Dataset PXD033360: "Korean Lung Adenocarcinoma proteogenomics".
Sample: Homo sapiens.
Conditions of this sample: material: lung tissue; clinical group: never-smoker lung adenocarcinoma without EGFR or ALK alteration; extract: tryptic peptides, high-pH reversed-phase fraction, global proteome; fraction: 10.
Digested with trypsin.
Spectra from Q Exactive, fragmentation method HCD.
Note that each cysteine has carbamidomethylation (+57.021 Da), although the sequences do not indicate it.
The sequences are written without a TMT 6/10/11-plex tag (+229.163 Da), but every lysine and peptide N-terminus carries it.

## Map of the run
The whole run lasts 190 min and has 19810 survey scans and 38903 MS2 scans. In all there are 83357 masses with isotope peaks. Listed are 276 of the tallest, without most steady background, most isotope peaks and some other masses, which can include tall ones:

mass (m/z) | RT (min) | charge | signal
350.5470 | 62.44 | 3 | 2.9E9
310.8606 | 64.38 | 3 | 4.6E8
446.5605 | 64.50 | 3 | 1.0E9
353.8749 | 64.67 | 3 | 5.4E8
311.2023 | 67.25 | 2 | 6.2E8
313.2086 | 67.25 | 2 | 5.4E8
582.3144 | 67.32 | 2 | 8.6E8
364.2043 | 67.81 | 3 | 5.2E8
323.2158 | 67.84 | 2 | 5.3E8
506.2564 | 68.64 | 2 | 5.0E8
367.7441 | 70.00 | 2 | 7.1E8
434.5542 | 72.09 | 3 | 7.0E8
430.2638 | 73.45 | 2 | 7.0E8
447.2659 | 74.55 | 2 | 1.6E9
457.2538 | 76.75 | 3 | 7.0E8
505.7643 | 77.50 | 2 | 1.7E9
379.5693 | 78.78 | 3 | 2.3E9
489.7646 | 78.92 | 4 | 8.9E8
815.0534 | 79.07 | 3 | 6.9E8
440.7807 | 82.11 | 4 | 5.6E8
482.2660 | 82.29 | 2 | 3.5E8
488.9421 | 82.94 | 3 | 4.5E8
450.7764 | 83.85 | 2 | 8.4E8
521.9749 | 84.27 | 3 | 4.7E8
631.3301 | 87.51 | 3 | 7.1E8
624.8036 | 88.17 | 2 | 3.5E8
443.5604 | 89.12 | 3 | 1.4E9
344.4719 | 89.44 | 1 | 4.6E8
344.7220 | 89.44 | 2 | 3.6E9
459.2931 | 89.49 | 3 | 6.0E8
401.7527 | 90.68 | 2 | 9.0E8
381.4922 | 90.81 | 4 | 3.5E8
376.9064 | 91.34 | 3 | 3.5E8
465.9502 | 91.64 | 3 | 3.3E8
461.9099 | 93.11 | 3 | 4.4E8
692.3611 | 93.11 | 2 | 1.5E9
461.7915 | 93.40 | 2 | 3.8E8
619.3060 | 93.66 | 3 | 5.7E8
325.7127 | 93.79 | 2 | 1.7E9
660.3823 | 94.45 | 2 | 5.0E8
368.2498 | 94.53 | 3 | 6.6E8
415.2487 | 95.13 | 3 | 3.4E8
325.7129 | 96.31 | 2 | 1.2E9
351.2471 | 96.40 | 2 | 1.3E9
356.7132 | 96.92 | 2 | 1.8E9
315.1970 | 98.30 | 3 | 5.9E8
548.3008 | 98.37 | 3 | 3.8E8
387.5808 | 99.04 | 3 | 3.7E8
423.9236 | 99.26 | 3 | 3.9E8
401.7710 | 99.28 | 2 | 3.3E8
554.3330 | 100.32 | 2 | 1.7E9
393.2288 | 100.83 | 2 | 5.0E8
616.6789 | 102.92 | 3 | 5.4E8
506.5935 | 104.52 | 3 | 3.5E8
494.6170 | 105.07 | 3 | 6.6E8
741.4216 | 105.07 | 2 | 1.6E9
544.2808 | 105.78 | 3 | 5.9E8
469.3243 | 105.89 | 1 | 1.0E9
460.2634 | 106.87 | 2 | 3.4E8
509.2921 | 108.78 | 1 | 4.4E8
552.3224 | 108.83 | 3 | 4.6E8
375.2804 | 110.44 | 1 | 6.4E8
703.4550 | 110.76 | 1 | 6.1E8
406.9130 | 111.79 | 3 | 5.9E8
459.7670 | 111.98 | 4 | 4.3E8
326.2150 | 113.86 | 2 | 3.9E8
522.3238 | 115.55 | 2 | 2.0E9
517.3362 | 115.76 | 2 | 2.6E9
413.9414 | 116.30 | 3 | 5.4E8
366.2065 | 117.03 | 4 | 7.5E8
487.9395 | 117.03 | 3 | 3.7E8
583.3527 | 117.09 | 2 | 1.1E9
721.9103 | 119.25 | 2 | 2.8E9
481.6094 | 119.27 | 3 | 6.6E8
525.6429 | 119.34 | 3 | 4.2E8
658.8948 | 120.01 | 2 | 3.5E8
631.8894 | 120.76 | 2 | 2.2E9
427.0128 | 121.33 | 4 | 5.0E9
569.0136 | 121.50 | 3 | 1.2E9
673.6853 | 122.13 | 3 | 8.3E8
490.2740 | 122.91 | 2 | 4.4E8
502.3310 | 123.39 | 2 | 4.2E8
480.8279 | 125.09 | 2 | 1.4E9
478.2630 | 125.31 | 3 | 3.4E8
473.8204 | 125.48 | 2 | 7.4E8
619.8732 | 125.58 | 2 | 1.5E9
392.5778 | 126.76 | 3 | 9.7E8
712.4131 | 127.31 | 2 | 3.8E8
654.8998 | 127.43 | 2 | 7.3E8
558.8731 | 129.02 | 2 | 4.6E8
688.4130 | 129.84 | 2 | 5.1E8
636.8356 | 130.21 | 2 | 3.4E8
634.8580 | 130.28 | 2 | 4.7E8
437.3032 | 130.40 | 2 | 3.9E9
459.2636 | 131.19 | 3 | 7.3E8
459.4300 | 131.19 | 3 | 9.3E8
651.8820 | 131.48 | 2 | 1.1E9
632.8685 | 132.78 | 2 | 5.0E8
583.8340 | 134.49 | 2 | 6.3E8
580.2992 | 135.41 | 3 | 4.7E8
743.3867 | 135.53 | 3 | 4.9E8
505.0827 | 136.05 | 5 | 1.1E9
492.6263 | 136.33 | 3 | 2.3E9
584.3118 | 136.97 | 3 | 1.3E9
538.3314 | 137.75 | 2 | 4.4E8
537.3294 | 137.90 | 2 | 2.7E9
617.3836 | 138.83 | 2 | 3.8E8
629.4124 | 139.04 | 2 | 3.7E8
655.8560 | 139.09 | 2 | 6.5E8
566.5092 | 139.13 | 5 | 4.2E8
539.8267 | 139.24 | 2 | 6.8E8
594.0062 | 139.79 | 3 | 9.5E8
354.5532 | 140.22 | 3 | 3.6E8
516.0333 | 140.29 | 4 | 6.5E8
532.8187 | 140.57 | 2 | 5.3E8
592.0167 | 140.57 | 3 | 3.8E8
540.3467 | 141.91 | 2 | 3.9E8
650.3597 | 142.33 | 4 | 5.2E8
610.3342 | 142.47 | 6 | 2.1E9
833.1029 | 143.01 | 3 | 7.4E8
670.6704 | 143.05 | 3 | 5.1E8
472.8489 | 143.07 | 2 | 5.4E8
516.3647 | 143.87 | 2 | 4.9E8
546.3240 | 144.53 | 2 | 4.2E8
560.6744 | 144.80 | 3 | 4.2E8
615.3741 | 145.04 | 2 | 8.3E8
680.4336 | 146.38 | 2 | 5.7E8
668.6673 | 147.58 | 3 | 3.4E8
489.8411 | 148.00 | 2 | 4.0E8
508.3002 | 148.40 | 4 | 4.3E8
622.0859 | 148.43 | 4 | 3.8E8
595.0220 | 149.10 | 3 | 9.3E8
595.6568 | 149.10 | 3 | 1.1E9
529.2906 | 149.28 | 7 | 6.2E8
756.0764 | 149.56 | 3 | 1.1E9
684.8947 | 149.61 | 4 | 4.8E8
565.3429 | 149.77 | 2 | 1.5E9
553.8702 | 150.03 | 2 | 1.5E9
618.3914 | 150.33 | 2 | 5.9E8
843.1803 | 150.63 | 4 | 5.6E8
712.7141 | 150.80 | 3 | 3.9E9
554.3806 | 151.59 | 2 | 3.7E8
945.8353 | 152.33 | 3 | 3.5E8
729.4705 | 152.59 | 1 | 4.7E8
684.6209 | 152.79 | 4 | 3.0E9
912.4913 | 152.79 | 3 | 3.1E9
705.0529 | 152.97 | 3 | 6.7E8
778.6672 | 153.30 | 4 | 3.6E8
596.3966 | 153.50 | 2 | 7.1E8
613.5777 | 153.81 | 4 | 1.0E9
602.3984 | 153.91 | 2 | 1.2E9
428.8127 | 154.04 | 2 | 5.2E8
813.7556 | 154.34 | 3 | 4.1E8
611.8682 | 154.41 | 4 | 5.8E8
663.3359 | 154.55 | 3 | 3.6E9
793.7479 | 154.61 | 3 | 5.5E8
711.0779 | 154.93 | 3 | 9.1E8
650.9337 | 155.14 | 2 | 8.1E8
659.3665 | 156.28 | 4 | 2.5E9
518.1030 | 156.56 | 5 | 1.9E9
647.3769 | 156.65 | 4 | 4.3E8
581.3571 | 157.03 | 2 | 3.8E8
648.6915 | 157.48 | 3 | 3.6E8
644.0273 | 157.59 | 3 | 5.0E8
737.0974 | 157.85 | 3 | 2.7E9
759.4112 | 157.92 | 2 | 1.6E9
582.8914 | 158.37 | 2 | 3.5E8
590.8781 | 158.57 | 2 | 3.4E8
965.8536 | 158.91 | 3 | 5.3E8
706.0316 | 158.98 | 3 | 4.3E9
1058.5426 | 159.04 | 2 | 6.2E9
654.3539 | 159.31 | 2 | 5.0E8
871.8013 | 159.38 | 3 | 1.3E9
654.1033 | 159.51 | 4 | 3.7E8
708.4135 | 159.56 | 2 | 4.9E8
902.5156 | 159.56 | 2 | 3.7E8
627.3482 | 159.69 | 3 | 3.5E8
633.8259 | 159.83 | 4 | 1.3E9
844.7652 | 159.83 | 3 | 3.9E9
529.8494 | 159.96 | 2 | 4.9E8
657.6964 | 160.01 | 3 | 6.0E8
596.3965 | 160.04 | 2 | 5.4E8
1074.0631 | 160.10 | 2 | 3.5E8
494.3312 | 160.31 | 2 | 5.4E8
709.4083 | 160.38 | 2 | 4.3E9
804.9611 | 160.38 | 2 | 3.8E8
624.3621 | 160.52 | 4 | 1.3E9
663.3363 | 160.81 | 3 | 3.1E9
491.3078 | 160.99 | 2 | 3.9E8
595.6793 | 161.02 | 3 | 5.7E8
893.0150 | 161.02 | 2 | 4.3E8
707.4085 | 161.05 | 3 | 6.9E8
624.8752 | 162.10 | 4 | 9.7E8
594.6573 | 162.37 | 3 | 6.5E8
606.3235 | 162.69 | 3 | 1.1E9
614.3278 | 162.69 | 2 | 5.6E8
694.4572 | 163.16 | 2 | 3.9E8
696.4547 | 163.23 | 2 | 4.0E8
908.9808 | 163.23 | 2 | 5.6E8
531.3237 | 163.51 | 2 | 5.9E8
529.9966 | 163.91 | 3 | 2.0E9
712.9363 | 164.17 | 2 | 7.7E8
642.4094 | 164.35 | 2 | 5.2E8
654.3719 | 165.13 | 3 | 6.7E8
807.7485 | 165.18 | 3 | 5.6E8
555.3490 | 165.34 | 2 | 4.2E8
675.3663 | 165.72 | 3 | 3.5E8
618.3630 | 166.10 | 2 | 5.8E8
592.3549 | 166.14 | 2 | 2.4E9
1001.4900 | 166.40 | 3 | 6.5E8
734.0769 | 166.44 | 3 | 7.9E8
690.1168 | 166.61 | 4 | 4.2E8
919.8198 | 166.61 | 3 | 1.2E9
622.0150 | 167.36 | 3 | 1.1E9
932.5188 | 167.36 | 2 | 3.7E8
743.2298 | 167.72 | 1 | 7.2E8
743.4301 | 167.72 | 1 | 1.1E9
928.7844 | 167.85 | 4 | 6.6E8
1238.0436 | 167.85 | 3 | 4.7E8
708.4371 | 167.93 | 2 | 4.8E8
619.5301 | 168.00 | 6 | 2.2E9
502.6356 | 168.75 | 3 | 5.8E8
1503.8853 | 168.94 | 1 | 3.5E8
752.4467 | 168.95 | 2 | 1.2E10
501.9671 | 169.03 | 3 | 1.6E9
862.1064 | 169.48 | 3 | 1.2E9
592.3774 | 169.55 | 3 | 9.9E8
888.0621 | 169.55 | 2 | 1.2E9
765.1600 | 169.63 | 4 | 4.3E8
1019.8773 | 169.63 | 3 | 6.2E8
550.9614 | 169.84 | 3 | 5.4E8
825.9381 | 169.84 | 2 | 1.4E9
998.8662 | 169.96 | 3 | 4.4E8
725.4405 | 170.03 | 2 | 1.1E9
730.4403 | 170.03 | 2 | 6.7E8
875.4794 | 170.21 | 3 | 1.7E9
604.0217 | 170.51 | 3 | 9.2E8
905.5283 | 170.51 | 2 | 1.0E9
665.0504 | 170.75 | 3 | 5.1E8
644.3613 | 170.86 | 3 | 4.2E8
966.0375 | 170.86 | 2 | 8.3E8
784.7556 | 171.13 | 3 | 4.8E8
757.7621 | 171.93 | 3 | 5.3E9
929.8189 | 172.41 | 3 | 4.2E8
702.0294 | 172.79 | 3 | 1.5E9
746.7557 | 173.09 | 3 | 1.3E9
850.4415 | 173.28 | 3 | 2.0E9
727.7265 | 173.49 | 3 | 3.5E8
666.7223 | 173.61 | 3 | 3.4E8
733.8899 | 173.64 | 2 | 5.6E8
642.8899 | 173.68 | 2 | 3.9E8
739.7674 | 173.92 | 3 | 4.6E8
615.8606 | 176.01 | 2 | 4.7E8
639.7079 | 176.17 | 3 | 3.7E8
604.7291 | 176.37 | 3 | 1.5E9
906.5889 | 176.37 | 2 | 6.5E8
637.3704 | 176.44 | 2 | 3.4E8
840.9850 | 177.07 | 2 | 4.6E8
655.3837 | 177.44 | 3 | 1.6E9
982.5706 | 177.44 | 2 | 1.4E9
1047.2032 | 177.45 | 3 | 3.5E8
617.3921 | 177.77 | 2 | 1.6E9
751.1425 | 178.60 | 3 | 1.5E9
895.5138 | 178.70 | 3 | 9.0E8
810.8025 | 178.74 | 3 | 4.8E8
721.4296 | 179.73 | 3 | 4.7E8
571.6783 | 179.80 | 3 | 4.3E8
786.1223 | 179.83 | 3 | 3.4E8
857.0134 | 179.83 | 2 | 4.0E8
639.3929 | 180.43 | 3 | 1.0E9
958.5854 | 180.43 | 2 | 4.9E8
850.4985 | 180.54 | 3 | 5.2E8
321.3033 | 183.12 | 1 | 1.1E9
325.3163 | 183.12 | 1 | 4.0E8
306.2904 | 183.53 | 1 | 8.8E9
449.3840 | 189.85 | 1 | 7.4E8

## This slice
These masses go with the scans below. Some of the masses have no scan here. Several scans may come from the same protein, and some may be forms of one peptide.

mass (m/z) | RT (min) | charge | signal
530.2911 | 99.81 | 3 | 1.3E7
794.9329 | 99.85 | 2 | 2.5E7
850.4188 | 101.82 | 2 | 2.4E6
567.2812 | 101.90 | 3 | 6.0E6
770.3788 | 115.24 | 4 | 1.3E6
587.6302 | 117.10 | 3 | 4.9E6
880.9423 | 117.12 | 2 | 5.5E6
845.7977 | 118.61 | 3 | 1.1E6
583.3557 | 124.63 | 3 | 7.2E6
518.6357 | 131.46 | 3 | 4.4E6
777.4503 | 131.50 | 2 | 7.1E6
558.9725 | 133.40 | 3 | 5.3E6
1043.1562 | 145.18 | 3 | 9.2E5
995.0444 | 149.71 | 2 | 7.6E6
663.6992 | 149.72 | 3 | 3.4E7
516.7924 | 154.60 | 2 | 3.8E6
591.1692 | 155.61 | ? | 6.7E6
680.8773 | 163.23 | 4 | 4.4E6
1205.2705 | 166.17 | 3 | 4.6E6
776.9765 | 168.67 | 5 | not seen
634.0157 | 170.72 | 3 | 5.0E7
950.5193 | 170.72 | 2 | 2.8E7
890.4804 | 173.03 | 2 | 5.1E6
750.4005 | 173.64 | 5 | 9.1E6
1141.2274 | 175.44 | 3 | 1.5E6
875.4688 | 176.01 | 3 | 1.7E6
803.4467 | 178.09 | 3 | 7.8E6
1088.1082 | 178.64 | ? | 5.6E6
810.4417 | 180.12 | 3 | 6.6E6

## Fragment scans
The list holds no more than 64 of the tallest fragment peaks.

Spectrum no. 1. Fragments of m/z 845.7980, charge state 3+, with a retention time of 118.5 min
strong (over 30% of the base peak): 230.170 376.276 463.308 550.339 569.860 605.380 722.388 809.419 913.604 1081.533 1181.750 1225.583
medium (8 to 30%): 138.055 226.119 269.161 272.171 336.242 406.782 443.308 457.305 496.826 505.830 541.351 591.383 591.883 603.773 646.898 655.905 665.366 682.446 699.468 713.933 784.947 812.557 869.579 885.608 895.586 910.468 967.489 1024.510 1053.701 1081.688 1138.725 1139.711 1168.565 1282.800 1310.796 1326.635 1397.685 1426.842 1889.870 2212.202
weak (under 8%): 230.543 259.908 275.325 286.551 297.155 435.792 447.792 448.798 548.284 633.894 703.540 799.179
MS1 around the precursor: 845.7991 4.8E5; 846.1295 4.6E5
Sequence: RVTLLTPAGATGSGGGTSGDSSK - 0.99
Ion assignments: {"y3": 550.339, "y6": 809.419, "b9(2+)": 569.860, "b10(2+)": 605.380, "b6": 913.604, "y5": 722.388, "y1": 376.276, "intact tag": 230.170, "y12": 1225.583, "y2": 463.308, "y10": 1081.533, "a6": 885.608, "b5": 812.557, "b6(2+)": 457.305, "y4": 665.366, "b8(2+)": 541.351, "b11(2+)": 655.905, "b5(2+)": 406.782, "y11": 1168.565, "b4-17": 682.446, "y8": 967.489, "a11": 1282.800, "b15(2+)": 784.947, "y7": 910.468, "internal PAG": 226.119, "a8": 1053.701, "b11-18(2+)": 646.898, "y9": 1024.510, "b8": 1081.688, "b11": 1310.796, "b7-18(2+)": 496.826, "b4": 699.468, "b6-18": 895.586, "b7(2+)": 505.830, "y13": 1326.635, "internal PAGA": 297.155}

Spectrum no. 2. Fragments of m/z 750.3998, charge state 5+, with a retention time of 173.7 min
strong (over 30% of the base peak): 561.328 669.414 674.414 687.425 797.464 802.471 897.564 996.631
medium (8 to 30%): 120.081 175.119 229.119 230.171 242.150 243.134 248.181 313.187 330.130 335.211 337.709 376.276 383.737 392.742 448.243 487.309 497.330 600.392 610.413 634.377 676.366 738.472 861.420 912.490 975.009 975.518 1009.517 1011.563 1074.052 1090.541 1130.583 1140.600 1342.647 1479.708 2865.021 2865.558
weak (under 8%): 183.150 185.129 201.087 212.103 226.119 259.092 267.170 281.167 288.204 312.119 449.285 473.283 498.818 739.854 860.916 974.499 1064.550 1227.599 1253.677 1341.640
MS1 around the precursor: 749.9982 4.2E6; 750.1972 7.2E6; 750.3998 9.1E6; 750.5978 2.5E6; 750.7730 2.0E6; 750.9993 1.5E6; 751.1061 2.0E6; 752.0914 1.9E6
Sequence: M[+15.9949]ALIQLGSVEEAIQALIELHNHDLGENHHLR picked at isotope +2 - 0.70; alternatively M[+15.9949]ALIQLGSVEEAIQ[+0.9840]ALIELHNHDLGENHHLR picked at isotope +1 - 0.20
Deamidation and a 13C precursor both add about 1 Da.
Ion assignments (first sequence): {"b3": 561.328, "b5": 802.471, "b4": 674.414, "b2": 448.243, "y8": 975.518, "y1": 175.119, "b5-64": 738.472, "intact tag": 230.171, "b3-64": 497.330, "b4-64": 610.413, "y17(2+)": 1009.517, "internal AIQ": 313.187, "y9": 1090.541, "y11 13C": 1342.647, "y5": 676.366, "internal EEA": 330.130, "y14(2+) 13C": 861.420, "y11": 1341.640, "y10": 1227.599, "y2": 288.204, "y18-18(2+)": 1064.550, "y12(2+)": 739.854, "internal EEA-18": 312.119, "y14(2+)": 860.916}

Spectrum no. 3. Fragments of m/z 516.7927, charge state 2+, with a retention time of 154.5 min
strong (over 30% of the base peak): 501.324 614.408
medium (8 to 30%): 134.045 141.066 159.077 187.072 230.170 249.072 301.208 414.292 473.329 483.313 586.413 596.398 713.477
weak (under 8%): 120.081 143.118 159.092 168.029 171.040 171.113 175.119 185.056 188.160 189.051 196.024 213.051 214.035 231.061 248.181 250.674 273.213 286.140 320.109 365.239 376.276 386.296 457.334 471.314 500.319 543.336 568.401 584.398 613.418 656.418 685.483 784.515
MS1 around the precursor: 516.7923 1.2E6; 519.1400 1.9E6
Sequence: ALSIVADD - 0.99
Ion assignments: {"b3": 501.324, "b4": 614.408, "b3-18": 483.313, "b2": 414.292, "b4-18": 596.398, "a4": 586.413, "b5": 713.477, "y2": 249.072, "b1": 301.208, "internal AD": 187.072, "intact tag": 230.170, "y1": 134.045, "internal AD-28": 159.077, "a3": 473.329, "y2-18": 231.061, "a1": 273.213, "a5": 685.483, "a2": 386.296, "internal VA": 171.113, "b6": 784.515, "internal VA-28": 143.118, "y3": 320.109, "internal VAD": 286.140}

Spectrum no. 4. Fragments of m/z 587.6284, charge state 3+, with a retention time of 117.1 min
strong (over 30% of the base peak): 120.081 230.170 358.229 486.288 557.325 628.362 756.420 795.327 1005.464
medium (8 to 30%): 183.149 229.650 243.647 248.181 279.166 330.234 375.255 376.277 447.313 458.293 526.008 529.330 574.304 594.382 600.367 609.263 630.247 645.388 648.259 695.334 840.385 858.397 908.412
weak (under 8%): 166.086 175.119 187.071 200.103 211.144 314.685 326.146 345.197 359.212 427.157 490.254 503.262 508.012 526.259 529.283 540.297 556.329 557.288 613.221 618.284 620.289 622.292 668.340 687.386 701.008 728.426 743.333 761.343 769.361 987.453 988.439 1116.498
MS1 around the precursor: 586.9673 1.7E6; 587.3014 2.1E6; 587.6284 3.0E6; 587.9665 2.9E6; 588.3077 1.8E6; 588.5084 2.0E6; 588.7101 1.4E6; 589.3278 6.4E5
Sequence: QQAAQPLGERDGDF - 0.99
Ion assignments: {"b2": 486.288, "b3": 557.325, "b4": 628.362, "y9": 1005.464, "y7": 795.327, "b1": 358.229, "intact tag": 230.170, "Imm-F": 120.081, "b5": 756.420, "internal PL-28": 183.149, "y8": 908.412, "a3": 529.330, "a2": 458.293, "a4": 600.367, "y5": 609.263, "a1": 330.234, "a5": 728.426, "y10-17": 1116.498, "internal PLGERD": 668.340, "internal QA": 200.103, "internal PL": 211.144, "y9-17": 988.439, "y1": 166.086, "internal GE": 187.071, "b3-17": 540.297, "y9-18": 987.453}

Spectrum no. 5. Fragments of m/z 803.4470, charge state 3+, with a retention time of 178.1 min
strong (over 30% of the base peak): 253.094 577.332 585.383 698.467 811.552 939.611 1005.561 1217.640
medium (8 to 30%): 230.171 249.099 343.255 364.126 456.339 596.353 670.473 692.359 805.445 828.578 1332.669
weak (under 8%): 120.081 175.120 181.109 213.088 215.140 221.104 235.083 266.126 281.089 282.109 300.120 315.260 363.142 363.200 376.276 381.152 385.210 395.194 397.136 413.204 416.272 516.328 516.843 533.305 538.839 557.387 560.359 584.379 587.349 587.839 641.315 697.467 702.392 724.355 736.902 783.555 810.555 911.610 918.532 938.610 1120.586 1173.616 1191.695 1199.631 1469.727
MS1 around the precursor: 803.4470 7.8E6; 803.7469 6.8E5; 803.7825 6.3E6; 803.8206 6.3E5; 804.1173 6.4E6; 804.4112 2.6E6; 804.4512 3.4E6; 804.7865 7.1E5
Sequence: LLEILQHDPDSILDTLTSR - 0.99
Ion assignments: {"y11": 1217.640, "b3": 585.383, "b4": 698.467, "b5": 811.552, "y5": 577.332, "b6": 939.611, "internal HD": 253.094, "y9": 1005.561, "b8(2+)": 596.353, "b2": 456.339, "intact tag": 230.171, "y7": 805.445, "b1": 343.255, "y12": 1332.669, "y6": 692.359, "a4": 670.473, "y1": 175.120, "y10": 1120.586, "y11-18": 1199.631, "b8-17(2+)": 587.839, "a3": 557.387, "internal PDS": 300.120, "internal DP": 213.088, "a1": 315.260, "y8": 918.532, "y3": 363.200, "y13": 1469.727, "internal QHD": 381.152, "b7(2+)": 538.839, "b11-18(2+)": 736.902, "b8": 1191.695, "a6": 911.610, "b10(2+)": 702.392, "internal PDSI": 413.204, "internal TL": 215.140, "b8-18(2+)": 587.349, "internal PDSILD": 641.315, "internal QH": 266.126, "a5": 783.555, "internal PDS-18": 282.109}

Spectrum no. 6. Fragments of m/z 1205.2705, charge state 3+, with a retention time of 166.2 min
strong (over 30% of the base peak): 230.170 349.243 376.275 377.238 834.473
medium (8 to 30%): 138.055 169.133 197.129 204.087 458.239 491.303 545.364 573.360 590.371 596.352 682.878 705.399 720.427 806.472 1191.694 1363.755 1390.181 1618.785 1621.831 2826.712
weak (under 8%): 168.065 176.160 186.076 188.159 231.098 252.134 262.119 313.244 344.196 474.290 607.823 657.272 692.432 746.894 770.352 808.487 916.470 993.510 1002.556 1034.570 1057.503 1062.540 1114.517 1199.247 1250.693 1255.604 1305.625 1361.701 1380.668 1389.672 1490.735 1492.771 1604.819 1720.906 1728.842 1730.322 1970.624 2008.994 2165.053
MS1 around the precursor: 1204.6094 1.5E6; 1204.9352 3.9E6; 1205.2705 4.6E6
Sequence: FPVFNPATEEELCQVEEGDKEDVDK picked at isotope +2 - 0.98
Ion assignments: {"intact tag": 230.170, "b1": 377.238, "y1": 376.275, "b5": 834.473, "a1": 349.243, "b3": 573.360, "y3": 590.371, "b4": 720.427, "y6(2+)": 596.352, "b20(2+) 13C": 1390.181, "y8": 1363.755, "a3": 545.364, "b24(2+)": 1618.785, "internal PV": 197.129, "y6": 1191.694, "a5": 806.472, "internal PVFN": 458.239, "y2": 491.303, "y4": 705.399, "y10": 1621.831, "internal PV-28": 169.133, "b11": 1490.735, "a4": 692.432, "b2": 474.290, "b7": 1002.556, "y9": 1492.771, "b20(2+)": 1389.672, "b10": 1361.701, "y18(2+)": 1305.625, "y10-17": 1604.819, "y13": 2008.994, "y9(2+)": 746.894, "y12-17(2+)": 916.470, "internal PATEEE": 657.272, "b20-18(2+)": 1380.668, "internal TE": 231.098, "y4-18(2+)": 344.196, "y11": 1720.906, "internal FN": 262.119}

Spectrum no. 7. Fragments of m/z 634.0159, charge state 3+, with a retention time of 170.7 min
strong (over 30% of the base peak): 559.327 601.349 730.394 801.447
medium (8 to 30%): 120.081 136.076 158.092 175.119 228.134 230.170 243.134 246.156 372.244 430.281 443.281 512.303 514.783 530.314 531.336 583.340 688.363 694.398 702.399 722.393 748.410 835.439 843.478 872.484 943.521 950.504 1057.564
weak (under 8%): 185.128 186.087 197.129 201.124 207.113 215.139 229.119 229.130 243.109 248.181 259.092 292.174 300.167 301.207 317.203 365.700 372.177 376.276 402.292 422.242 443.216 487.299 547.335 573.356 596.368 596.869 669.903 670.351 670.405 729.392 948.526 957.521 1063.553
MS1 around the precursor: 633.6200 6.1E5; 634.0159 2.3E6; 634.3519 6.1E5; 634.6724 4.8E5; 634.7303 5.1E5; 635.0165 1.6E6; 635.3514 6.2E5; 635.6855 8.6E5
Sequence: AAASAELNAALEELAAR - 0.99
Ion assignments: {"b6": 730.394, "b5": 601.349, "y7": 801.447, "b4": 530.314, "y6": 688.363, "y1": 175.119, "y8": 872.484, "y4": 430.281, "b3": 443.281, "intact tag": 230.170, "b7": 843.478, "b4-18": 512.303, "a6": 702.399, "y2": 246.156, "y9": 943.521, "y10": 1057.564, "y1-17": 158.092, "internal LN": 228.134, "b5-18": 583.340, "b2": 372.244, "internal EL": 243.134, "y2-17": 229.130, "internal LEE": 372.177, "b1": 301.207, "a5": 573.356, "internal EL-28": 215.139, "internal NA": 186.087, "internal EE": 259.092, "b8": 957.521, "y3-17": 300.167, "internal ALEE": 443.216, "internal AL": 185.128, "y6-18": 670.351}
Likely co-fragmented peptide: SLEYLDLSFNQIAR, 3+, precursor 633.35. Ions: y4 487.299, b3 559.327, b4 722.393, y6 748.410, y7 835.439, y8 948.526, b6 950.504, y9 1063.553

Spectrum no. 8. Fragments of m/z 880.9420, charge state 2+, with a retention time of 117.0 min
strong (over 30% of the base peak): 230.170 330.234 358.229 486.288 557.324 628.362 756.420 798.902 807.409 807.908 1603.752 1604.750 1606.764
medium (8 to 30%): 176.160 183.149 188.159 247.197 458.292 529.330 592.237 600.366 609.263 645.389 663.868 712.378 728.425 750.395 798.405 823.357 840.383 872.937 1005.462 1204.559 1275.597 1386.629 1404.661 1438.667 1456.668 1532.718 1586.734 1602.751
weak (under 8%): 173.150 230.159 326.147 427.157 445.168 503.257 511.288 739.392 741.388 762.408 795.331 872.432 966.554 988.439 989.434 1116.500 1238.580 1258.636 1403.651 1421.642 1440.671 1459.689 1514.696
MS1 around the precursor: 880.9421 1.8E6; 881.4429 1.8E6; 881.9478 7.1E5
Same neutral mass as scan 4, at another charge and at about the same time. Recurring here: scan 4's b1, b2, b3, b4, b5, y5, y7 and y9.
Sequence: QQAAQPLGERDGDF - 0.99
Ion assignments: {"intact tag": 230.170, "b5": 756.420, "b1": 358.229, "b3": 557.324, "b2": 486.288, "b13(2+) 13C": 798.902, "b4": 628.362, "a1": 330.234, "y9": 1005.462, "b13(2+)": 798.405, "y12": 1275.597, "a5": 728.425, "b11(2+)": 712.378, "y11": 1204.559, "y13-17": 1386.629, "y5": 609.263, "a2": 458.292, "a3": 529.330, "a4": 600.366, "y5-17": 592.237, "y13": 1403.651, "y9-17 13C": 989.434, "y9-17": 988.439, "parent-17(2+)": 872.432, "b7": 966.554, "b5-17": 739.392, "y10-17": 1116.500, "y7": 795.331}

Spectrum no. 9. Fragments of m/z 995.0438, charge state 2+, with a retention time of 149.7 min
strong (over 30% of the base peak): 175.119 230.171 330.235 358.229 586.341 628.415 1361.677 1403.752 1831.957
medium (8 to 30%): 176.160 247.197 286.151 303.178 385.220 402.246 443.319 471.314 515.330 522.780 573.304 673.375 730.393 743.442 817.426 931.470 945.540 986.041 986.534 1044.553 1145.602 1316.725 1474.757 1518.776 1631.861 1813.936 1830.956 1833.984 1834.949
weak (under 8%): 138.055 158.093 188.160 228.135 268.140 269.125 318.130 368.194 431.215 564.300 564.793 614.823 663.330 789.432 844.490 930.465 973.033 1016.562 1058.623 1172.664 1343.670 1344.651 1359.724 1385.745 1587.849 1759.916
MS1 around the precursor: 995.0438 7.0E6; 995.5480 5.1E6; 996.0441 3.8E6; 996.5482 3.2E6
Sequence: QIDSGSNLTTDLIVQR - 0.99
Ion assignments: {"y5": 628.415, "b1": 358.229, "b3": 586.341, "y13": 1403.752, "intact tag": 230.171, "y1": 175.119, "a1": 330.235, "b11": 1361.677, "b7": 931.470, "y14": 1518.776, "b2": 471.314, "y15": 1631.861, "b8": 1044.553, "y3": 402.246, "y12": 1316.725, "b4": 673.375, "y2-17": 286.151, "parent-17(2+)": 986.534, "b12": 1474.757, "b5": 730.393, "parent-18(2+)": 986.041, "a2": 443.319, "y2": 303.178, "y3-17": 385.220, "y4": 515.330, "y8": 945.540, "y6": 743.442, "b6": 817.426, "b9": 1145.602, "b13": 1587.849, "y9": 1058.623, "internal NL": 228.135, "y7": 844.490, "y10": 1172.664, "b11-17": 1344.651, "internal TTD": 318.130, "internal LTTD": 431.215, "y1-17": 158.093, "y13-18": 1385.745, "a6": 789.432, "a8": 1016.562, "b11-18": 1343.670}

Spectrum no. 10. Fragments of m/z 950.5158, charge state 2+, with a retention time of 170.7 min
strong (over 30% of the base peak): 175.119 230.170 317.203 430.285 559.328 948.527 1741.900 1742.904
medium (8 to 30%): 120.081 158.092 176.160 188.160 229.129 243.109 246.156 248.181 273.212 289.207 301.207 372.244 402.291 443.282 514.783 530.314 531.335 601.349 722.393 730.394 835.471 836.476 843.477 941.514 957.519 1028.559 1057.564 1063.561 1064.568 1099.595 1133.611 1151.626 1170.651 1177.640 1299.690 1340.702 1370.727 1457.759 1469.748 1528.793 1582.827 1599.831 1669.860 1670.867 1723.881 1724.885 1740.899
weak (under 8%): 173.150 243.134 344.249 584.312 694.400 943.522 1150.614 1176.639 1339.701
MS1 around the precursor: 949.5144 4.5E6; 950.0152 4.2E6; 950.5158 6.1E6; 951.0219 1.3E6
The same neutral mass as scan 7, in a different charge state and at about the same time. The peaks in common include that scan's b5, b6, b7, b8, y1, y2, y9 and y10.
Sequence: AAASAELNAALEELAAR - 0.99
Ion assignments: {"intact tag": 230.170, "y1": 175.119, "b6": 730.394, "b1": 301.207, "b2": 372.244, "b3": 443.282, "y16": 1599.831, "a1": 273.212, "y14": 1457.759, "b4": 530.314, "y15": 1528.793, "y2": 246.156, "b5": 601.349, "y11": 1170.651, "parent-18(2+)": 941.514, "b9": 1028.559, "y10": 1057.564, "b7": 843.477, "y1-17": 158.092, "y2-17": 229.129, "b10": 1099.595, "b8": 957.519, "y13": 1370.727, "y12": 1299.690, "y9": 943.522, "a2": 344.249}

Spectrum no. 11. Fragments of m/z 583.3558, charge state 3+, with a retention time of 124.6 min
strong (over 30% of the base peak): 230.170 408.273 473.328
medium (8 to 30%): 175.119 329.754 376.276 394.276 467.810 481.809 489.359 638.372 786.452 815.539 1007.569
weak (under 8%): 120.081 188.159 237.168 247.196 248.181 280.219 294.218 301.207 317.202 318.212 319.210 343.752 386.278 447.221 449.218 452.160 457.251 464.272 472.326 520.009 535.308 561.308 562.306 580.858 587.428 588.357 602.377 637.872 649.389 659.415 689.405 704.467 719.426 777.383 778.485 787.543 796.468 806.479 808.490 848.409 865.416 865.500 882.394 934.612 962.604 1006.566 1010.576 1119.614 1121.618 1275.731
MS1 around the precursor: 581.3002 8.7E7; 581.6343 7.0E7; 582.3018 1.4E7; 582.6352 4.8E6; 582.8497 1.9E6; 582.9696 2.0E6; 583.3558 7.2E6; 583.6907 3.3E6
Sequence: KVEFPTDPK - 0.99
Ion assignments: {"y2": 473.328, "b3(2+)": 408.273, "intact tag": 230.170, "y1": 376.276, "b7(2+)": 638.372, "b4(2+)": 481.809, "y5": 786.452, "b3": 815.539, "b1(2+)": 294.218, "a4": 934.612, "b7": 1275.731, "b4": 962.604, "b1": 587.428, "a3": 787.543, "y4": 689.405, "b2(2+)": 343.752, "b6(2+)": 580.858, "y3": 588.357, "y2(2+)": 237.168, "Imm-F": 120.081}

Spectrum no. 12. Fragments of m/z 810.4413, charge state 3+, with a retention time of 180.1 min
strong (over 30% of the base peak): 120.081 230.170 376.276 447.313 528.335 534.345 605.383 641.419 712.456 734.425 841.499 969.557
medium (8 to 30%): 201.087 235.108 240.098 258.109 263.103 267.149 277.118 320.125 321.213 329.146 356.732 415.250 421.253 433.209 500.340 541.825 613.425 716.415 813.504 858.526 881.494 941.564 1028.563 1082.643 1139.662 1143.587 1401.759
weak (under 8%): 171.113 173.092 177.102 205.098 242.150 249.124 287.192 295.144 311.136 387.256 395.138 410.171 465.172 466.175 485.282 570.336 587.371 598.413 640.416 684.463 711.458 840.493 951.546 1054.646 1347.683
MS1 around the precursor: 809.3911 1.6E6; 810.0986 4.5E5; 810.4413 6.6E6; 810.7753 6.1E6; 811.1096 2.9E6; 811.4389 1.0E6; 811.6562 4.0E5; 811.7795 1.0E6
Sequence: GQLLAEQLGFDFFEASAK - 0.99
Ion assignments: {"b4": 641.419, "b5": 712.456, "b7": 969.557, "y4": 605.383, "y3": 534.345, "b6": 841.499, "b3": 528.335, "y1": 376.276, "Imm-F": 120.081, "y2": 447.313, "y5": 734.425, "intact tag": 230.170, "y6": 881.494, "b2": 415.250, "b9": 1139.662, "b11": 1401.759, "b8": 1082.643, "internal AE": 201.087, "internal FD": 263.103, "internal FE": 277.118, "internal GFD": 320.125, "internal EQ-18": 240.098, "a7": 941.564, "internal FF-28": 267.149, "y7": 1028.563, "y5-18": 716.415, "a3": 500.340, "internal LGFD": 433.209, "internal EQ": 258.109, "a4": 613.425, "y8": 1143.587, "a6": 813.504, "internal AEQ": 329.146, "internal FD-28": 235.108, "internal GF-28": 177.102, "internal GF": 205.098, "y10": 1347.683, "internal FE-28": 249.124, "b1": 287.192, "y4-18": 587.371, "a2": 387.256, "internal FDF": 410.171, "internal LG": 171.113, "internal FF": 295.144, "b7-18": 951.546, "a5": 684.463, "internal QL": 242.150, "a8": 1054.646, "internal AE-28": 173.092, "internal AEQ-18": 311.136}

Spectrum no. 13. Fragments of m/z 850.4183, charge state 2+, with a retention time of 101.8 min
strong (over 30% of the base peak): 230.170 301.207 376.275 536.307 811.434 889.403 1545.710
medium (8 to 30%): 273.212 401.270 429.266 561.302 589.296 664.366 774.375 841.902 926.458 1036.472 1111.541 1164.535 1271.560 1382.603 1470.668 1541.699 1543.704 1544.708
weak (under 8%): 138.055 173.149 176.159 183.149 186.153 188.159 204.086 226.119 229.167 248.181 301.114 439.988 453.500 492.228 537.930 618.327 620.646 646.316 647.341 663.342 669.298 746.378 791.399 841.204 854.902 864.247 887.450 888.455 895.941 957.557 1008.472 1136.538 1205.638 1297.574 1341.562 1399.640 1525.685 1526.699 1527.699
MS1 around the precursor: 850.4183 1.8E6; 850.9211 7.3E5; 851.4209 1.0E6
Sequence: AQCGQDFQCK - 0.99
Ion assignments: {"intact tag": 230.170, "b6": 889.403, "b1": 301.207, "y4": 811.434, "y2": 536.307, "y1": 376.275, "b2": 429.266, "a1": 273.212, "y3": 664.366, "y7": 1111.541, "a3": 561.302, "y5": 926.458, "parent-17(2+)": 841.902, "y8": 1271.560, "b5": 774.375, "b8": 1164.535, "a2": 401.270, "y9-17": 1382.603, "b3": 589.296, "b7": 1036.472, "b4": 646.316, "y9": 1399.640, "a8": 1136.538, "a7": 1008.472, "a5": 746.378, "y3-17": 647.341, "a4": 618.327, "internal GQD": 301.114}

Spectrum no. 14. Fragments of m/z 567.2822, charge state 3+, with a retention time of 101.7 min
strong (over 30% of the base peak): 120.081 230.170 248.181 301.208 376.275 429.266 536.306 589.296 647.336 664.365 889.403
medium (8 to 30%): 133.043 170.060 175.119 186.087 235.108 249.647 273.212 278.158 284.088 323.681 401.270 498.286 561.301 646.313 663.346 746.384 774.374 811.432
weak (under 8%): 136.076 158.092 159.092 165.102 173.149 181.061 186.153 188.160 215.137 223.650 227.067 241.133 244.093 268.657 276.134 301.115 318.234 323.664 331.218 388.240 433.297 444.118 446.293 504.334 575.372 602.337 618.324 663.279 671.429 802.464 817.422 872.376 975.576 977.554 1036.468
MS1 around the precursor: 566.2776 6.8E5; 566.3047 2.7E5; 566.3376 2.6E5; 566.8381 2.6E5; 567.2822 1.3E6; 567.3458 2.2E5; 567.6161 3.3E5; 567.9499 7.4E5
The same neutral mass as scan 13, at another charge and at about the same time. Recurring here: that scan's b4, b5, b6, b7, y1, y2, y3 and y4.
Sequence: AQCGQDFQCK - 0.99
Ion assignments: {"intact tag": 230.170, "y2": 536.306, "b2": 429.266, "y1": 376.275, "Imm-F": 120.081, "b6": 889.403, "b1": 301.208, "b3": 589.296, "y3": 664.365, "y3-17": 647.336, "b4": 646.313, "a3": 561.301, "b5": 774.374, "a1": 273.212, "a2": 401.270, "y4": 811.432, "a5": 746.384, "Imm-C(cam)": 133.043, "internal GQ": 186.087, "b6-17": 872.376, "internal QD": 244.093, "y2(2+)": 268.657, "internal GQD": 301.115, "b7": 1036.468, "internal GQ-28": 158.092, "internal FQ": 276.134, "a4": 618.324}

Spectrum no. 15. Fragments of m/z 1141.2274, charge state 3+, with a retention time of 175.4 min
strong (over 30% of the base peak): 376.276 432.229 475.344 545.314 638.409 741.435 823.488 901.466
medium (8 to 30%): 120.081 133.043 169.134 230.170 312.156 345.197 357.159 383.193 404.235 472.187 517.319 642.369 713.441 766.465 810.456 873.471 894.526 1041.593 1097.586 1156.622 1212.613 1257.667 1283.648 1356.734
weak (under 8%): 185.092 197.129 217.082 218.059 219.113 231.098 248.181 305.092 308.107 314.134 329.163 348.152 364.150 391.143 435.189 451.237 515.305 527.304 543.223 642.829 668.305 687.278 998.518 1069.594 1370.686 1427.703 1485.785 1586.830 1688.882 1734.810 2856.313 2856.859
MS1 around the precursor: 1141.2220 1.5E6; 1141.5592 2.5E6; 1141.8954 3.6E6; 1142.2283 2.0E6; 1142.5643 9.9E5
Sequence: DSLPVCPVDASGCFTTEVTDFAGQYVK - 0.99
Ion assignments: {"b3": 545.314, "y1": 376.276, "b6": 901.466, "b5": 741.435, "y5": 823.488, "y2": 475.344, "b2": 432.229, "y3": 638.409, "a3": 517.319, "y6": 894.526, "internal PVD": 312.156, "intact tag": 230.170, "y9": 1257.667, "b9": 1212.613, "y7": 1041.593, "a5": 713.441, "a6": 873.471, "b8": 1097.586, "internal PVC": 357.159, "b4": 642.369, "internal PV-28": 169.134, "Imm-F": 120.081, "b1": 345.197, "y8": 1156.622, "b10": 1283.648, "y4": 766.465, "y10": 1356.734, "a2": 404.235, "internal PVDA": 383.193, "internal CPVD": 472.187, "Imm-C(cam)": 133.043, "b3-18": 527.304, "b11": 1370.686, "internal PVCPVD": 668.305, "internal PV": 197.129, "internal GC": 218.059, "a8": 1069.594, "y11": 1485.785, "internal TE": 231.098, "internal SGC": 305.092, "internal TDF": 364.150, "internal TD": 217.082, "b12": 1427.703, "b7": 998.518, "b14": 1734.810, "internal TDFA": 435.189, "internal FA": 219.113, "y12": 1586.830, "internal CF": 308.107}

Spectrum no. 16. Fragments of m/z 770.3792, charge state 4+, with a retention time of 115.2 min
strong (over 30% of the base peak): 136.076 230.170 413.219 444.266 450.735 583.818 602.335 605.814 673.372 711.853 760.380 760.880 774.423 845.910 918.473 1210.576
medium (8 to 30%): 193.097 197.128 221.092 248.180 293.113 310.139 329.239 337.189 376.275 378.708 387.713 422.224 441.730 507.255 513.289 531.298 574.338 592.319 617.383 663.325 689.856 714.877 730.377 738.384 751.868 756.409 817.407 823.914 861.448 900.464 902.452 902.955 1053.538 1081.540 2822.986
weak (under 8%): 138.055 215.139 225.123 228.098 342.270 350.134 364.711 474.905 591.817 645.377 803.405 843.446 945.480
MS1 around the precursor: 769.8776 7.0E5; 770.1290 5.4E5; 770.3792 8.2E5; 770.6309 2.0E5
Sequence: VDSAATSGYEIGNPPDYRGQSCM[+15.9949]K picked at isotope +1 - 0.80
Ion assignments: {"Imm-Y": 136.076, "b8": 918.473, "intact tag": 230.170, "b5": 673.372, "b4": 602.335, "b10": 1210.576, "b2": 444.266, "b6": 774.423, "b9": 1081.540, "internal GY-28": 193.097, "b8-18": 900.464, "b3": 531.298, "b6-18": 756.409, "b7": 861.448, "internal GY": 221.092, "internal YE": 293.113, "y1": 376.275, "internal PPD": 310.139, "a9": 1053.538, "a4": 574.338, "b1": 329.239, "b3-18": 513.289, "internal GYE": 350.134, "a5": 645.377, "b7-18": 843.446}

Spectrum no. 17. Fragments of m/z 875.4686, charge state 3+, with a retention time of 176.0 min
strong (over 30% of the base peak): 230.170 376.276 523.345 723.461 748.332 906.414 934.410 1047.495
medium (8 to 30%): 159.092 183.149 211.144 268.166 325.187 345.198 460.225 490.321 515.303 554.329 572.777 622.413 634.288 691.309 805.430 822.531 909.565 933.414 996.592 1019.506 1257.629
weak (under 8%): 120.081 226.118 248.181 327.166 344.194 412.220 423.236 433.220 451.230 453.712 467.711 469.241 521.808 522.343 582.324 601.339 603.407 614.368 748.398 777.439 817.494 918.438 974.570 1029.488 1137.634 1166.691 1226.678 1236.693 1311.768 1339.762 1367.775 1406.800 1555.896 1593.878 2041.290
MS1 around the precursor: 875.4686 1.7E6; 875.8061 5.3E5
Sequence: DDSSGGWLPLGGSGLSSVTVFK - 0.99
Ion assignments: {"b8": 1047.495, "y2": 523.345, "b7": 934.410, "y1": 376.276, "y4": 723.461, "a7": 906.414, "b6": 748.332, "intact tag": 230.170, "y7": 996.592, "b2": 460.225, "internal LP-28": 183.149, "y6": 909.565, "y5": 822.531, "Imm-W": 159.092, "y3": 622.413, "b1": 345.198, "internal PLG": 268.166, "a8": 1019.506, "internal LP": 211.144, "b5": 691.309, "internal PLGG": 325.187, "b10": 1257.629, "b4": 634.288, "internal PLGGSG": 469.241, "Imm-F": 120.081, "b8-18": 1029.488, "y9": 1166.691, "y12": 1367.775, "internal PLGGS": 412.220}
Likely co-fragmented peptide: DAVVYPILVEFTR, 2+, precursor 876.00. Ions: y3 423.236, b3 515.303, b4 614.368, b5 777.439, y8 974.570, y9 1137.634, y10 1236.693, y12 1406.800

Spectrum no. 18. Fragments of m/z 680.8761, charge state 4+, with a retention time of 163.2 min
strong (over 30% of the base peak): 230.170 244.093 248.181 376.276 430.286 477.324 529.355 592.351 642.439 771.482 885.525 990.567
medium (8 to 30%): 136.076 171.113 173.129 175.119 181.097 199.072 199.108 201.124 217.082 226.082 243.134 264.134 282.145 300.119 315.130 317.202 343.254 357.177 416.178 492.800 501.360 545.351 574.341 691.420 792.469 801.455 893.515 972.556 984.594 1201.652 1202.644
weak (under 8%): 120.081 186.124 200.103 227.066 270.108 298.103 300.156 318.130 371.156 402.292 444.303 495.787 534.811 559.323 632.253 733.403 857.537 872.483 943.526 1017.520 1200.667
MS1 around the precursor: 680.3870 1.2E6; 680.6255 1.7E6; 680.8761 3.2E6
Sequence: SLVLENVTDTAQDIPTTVDTK picked at isotope +2 - 0.98
Ion assignments: {"b3": 529.355, "y2": 477.324, "b6": 885.525, "y3": 592.351, "b5": 771.482, "b4": 642.439, "intact tag": 230.170, "y7": 990.567, "y1": 376.276, "b2": 430.286, "internal EN": 244.093, "y4": 691.420, "y5": 792.469, "internal PTT-18": 282.145, "b7": 984.594, "y7-18": 972.556, "internal EN-18": 226.082, "internal AQD": 315.130, "internal VT": 201.124, "internal TD": 217.082, "b1": 317.202, "internal LEN": 357.177, "internal TDT-18": 300.119, "internal PT-18": 181.097, "internal DTAQ": 416.178, "internal PT-28": 171.113, "y6": 893.515, "y3-18": 574.341, "internal LE": 243.134, "a3": 501.360, "internal PT": 199.108, "internal VT-28": 173.129, "internal TD-18": 199.072, "y20(2+)": 1201.652, "internal TDT": 318.130, "a2": 402.292, "internal AQ": 200.103, "b9": 1200.667, "y7(2+)": 495.787, "internal PTT": 300.156}

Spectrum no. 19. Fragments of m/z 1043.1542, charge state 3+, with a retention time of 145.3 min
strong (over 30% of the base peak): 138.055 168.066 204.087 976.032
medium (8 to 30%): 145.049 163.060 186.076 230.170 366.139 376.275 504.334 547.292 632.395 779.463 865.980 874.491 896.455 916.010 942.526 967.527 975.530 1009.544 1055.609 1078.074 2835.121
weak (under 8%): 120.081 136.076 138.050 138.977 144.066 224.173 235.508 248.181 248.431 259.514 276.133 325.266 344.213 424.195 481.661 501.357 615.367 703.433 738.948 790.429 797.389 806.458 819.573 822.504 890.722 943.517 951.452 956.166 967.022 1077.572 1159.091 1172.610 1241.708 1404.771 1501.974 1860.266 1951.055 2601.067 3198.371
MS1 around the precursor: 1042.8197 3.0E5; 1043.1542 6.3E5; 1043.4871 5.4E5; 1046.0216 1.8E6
Sequence: N[+1378.4757]YSVLYFQQK picked at isotope +1 - 0.90
Ion assignments: {"Y1(2+)": 976.032, "HexNAc oxonium": 204.087, "HexNAc fragment oxonium": 138.055, "HexNAc-2H2O oxonium": 168.066, "intact tag": 230.170, "y2": 504.334, "HexNAc-H2O oxonium": 186.076, "y3": 632.395, "y1": 376.275, "Y0(2+)": 874.491, "y4": 779.463, "y5": 942.526, "Y2(2+) 13C": 1078.074, "HexHexNAc oxonium": 366.139, "y6": 1055.609, "HexNAc fragment oxonium": 144.066, "Y1": 1951.055, "y3-17": 615.367, "y9": 1404.771, "Imm-F": 120.081, "Y2(2+)": 1077.572, "y8": 1241.708, "internal FQ": 276.133, "b5": 806.458, "Imm-Y": 136.076, "b1": 344.213}

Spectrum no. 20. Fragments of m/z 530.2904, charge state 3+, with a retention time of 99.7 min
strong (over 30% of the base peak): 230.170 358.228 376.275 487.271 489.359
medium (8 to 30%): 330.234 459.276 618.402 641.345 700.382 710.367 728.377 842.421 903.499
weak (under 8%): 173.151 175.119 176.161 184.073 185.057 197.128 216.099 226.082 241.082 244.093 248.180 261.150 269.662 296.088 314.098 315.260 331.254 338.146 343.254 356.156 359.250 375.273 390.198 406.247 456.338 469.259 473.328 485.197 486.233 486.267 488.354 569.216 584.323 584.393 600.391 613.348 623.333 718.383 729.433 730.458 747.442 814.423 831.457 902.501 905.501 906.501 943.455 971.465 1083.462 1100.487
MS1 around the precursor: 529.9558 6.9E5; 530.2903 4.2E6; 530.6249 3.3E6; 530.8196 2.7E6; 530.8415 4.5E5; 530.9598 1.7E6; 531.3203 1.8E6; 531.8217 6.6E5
Sequence: QEPGSNEEIK - 0.99
Ion assignments: {"y1": 376.275, "b2": 487.271, "y2": 489.359, "intact tag": 230.170, "b1": 358.228, "y3": 618.402, "b4": 641.345, "a2": 459.276, "b5": 728.377, "b5-18": 710.367, "b6": 842.421, "a5": 700.382, "a1": 330.234, "y3-18": 600.391, "y4": 747.442, "b3": 584.323, "internal NE-18": 226.082, "internal NE": 244.093, "internal PGSN": 356.156, "b4-18": 623.333, "b7": 971.465, "y4-18": 729.433, "a6": 814.423, "internal PGSNE": 485.197, "a4": 613.348, "y1-17": 359.250, "internal NE-28": 216.099, "b2-18": 469.259}

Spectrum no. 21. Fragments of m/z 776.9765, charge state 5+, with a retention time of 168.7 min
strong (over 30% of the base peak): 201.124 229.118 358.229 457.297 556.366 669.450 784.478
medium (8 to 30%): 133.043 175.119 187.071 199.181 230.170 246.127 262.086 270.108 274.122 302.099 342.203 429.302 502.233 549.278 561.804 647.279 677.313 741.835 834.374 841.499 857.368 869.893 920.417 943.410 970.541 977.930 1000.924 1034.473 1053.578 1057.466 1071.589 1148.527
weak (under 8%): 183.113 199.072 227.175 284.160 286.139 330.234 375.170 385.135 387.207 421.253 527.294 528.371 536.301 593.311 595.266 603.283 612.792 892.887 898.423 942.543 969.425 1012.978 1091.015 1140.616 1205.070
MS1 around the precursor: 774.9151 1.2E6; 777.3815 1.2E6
Sequence: QVVIDGETCLLDILDTAGQEEYSAM[+15.9949]RDQYM[+15.9949]R - 0.90
Ion assignments: {"b3": 556.366, "b2": 457.297, "b4": 669.450, "b5": 784.478, "b1": 358.229, "internal ID": 229.118, "internal ID-28": 201.124, "b7": 970.541, "b6": 841.499, "internal LLD": 342.203, "internal CL-28": 246.127, "y4-64": 549.278, "internal TC": 262.086, "intact tag": 230.170, "b8-18": 1053.578, "internal CL": 274.122, "internal LL-28": 199.181, "Imm-C(cam)": 133.043, "internal GE": 187.071, "internal DGE": 302.099, "internal CLLD": 502.233, "a2": 429.302, "y1": 175.119, "b8": 1071.589, "a3": 528.371, "internal TCL": 375.170, "y4-18": 595.266, "internal LL": 227.175, "internal IDG": 286.139, "a1": 330.234, "a7": 942.543, "internal CLL": 387.207}

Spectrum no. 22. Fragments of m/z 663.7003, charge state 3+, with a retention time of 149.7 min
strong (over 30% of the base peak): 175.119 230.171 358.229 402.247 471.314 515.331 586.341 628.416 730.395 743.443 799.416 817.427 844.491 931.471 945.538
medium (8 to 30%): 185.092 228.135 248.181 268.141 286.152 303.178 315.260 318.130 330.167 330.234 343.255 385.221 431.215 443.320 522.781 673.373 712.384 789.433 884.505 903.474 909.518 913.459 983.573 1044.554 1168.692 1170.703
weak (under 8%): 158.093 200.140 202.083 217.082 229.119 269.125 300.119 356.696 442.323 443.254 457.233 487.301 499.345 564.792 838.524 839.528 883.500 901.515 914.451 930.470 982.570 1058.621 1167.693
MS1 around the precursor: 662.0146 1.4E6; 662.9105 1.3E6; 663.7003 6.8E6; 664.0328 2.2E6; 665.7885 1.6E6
Same neutral mass as scan 9, at another charge and at about the same time. Recurring here: that scan's y2, y3, y4, y5, y6, y7, y8 and y9.
Sequence: QIDSGSNLTTDLIVQR - 0.99
Ion assignments: {"b7": 931.471, "y5": 628.416, "b3": 586.341, "y8": 945.538, "y7": 844.491, "b1": 358.229, "y1": 175.119, "intact tag": 230.171, "b5": 730.395, "y3": 402.247, "b6": 817.427, "y6": 743.443, "y4": 515.331, "b2": 471.314, "b6-18": 799.416, "b4": 673.373, "y2-17": 286.152, "y2": 303.178, "a6": 789.433, "a7": 903.474, "internal TDL": 330.167, "b7-18": 913.459, "a1": 330.234, "internal NL": 228.135, "internal TTD": 318.130, "y3-17": 385.221, "a2": 443.320, "b5-18": 712.384, "internal LTTD": 431.215, "b8": 1044.554, "internal TD": 217.082, "y9": 1058.621, "internal TDLI": 443.254, "internal TTD-18": 300.119, "y1-17": 158.093, "internal ID": 229.119, "internal SN": 202.083, "b7-17": 914.451, "internal NL-28": 200.140}
Likely co-fragmented peptide: IVGPLEVNVR, 2+, precursor 662.91. Ions: b2 442.323, y4 487.301, b3 499.345, b6 838.524, y8 883.500, y9 982.570

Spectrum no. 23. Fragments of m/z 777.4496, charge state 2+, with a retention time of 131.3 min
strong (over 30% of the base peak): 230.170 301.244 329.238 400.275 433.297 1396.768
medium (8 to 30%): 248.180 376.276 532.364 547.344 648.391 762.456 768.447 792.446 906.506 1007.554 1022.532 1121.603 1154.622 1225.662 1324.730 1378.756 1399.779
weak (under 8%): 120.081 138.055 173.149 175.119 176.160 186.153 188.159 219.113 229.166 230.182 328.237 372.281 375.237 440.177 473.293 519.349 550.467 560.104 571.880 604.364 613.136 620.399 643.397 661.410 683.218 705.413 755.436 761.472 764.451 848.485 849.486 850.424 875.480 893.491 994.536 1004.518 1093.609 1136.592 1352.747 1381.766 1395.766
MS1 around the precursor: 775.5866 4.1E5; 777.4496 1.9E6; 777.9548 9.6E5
Sequence: VAFTGSTEVGK - 0.99
Ion assignments: {"intact tag": 230.170, "b1": 329.238, "b2": 400.275, "y2": 433.297, "a1": 301.244, "y10": 1225.662, "b3": 547.344, "y3": 532.364, "b8": 1022.532, "y1": 376.276, "y8": 1007.554, "y7": 906.506, "b4": 648.391, "b9": 1121.603, "y9": 1154.622, "parent-18(2+)": 768.447, "y5": 762.456, "b6": 792.446, "a2": 372.281, "b5": 705.413, "a3": 519.349, "y4": 661.410, "y6": 849.486, "b8-18": 1004.518, "a6": 764.451, "b7": 893.491, "a8": 994.536, "a9": 1093.609, "b7-18": 875.480, "a4": 620.399, "internal AF": 219.113, "y4-18": 643.397, "Imm-F": 120.081}

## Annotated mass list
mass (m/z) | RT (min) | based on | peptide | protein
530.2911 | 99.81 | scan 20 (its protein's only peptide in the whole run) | QEPGSNEEIK | GPX4 (rests on one peptide)
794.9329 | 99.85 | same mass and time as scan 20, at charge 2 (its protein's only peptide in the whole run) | QEPGSNEEIK | GPX4 (rests on one peptide)
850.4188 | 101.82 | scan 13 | AQCGQDFQCK | C8A
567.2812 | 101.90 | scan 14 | AQCGQDFQCK | C8A
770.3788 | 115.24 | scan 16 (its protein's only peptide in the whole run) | VDSAATSGYEIGNPPDYRGQSCM[+15.9949]K picked at isotope +1 (uncertain) | ACP1, if the peptide is right (rests on one peptide)
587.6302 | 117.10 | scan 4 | QQAAQPLGERDGDF | PCYT2
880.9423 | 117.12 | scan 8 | QQAAQPLGERDGDF | PCYT2
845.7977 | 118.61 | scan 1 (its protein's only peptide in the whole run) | RVTLLTPAGATGSGGGTSGDSSK | UPF3B (rests on one peptide)
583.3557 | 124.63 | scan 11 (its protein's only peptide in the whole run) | KVEFPTDPK | CRYBG1 (rests on one peptide)
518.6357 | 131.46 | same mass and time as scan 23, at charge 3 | VAFTGSTEVGK | ALDH1A1
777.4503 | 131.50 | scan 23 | VAFTGSTEVGK | ALDH1A1
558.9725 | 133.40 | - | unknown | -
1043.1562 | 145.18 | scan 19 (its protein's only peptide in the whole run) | N[+1378.4757]YSVLYFQQK picked at isotope +1 | PRCP (rests on one peptide)
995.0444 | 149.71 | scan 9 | QIDSGSNLTTDLIVQR | PCYT2
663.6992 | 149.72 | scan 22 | QIDSGSNLTTDLIVQR | PCYT2
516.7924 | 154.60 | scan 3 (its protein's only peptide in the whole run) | ALSIVADD | BIN3 (rests on one peptide)
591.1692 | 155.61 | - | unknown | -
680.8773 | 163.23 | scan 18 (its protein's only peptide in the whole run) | SLVLENVTDTAQDIPTTVDTK picked at isotope +2 | CRYBG1 (rests on one peptide)
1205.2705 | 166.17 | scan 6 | FPVFNPATEEELCQVEEGDKEDVDK picked at isotope +2 | ALDH1A1
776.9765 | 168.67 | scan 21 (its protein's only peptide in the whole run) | QVVIDGETCLLDILDTAGQEEYSAM[+15.9949]RDQYM[+15.9949]R | KRAS (or a close relative) (rests on one peptide)
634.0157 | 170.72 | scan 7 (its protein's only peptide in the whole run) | AAASAELNAALEELAAR | FBXL8 (rests on one peptide)
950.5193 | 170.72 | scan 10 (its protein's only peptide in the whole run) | AAASAELNAALEELAAR | FBXL8 (rests on one peptide)
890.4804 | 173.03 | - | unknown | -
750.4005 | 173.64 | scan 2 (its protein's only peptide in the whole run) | M[+15.9949]ALIQLGSVEEAIQALIELHNHDLGENHHLR picked at isotope +2 (uncertain) | PTBP3 (rests on one peptide)
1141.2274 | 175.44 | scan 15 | DSLPVCPVDASGCFTTEVTDFAGQYVK | IARS1
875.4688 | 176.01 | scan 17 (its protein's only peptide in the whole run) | DDSSGGWLPLGGSGLSSVTVFK | SPRED1 (rests on one peptide)
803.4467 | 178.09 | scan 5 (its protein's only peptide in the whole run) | LLEILQHDPDSILDTLTSR | CARD6 (rests on one peptide)
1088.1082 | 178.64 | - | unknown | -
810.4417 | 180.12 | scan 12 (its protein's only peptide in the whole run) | GQLLAEQLGFDFFEASAK | RAB3B (rests on one peptide)

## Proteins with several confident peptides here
- Scans 4, 8, 9 and 22: 2 peptides of Ethanolamine-phosphate cytidylyltransferase (PCYT2, Q99447). These scans cover residues 333-348 and 376-389 of its 389 residues.
- Scans 6 and 23: 2 peptides of Aldehyde dehydrogenase 1A1 (ALDH1A1, P00352). These scans cover residues 38-62 and 242-252 of its 501 residues.
- Scans 11 and 18: 2 peptides of Beta/gamma crystallin domain-containing protein 1 (CRYBG1, Q9Y4K1). These scans cover residues 825-845 and 1619-1627 of its 2131 residues.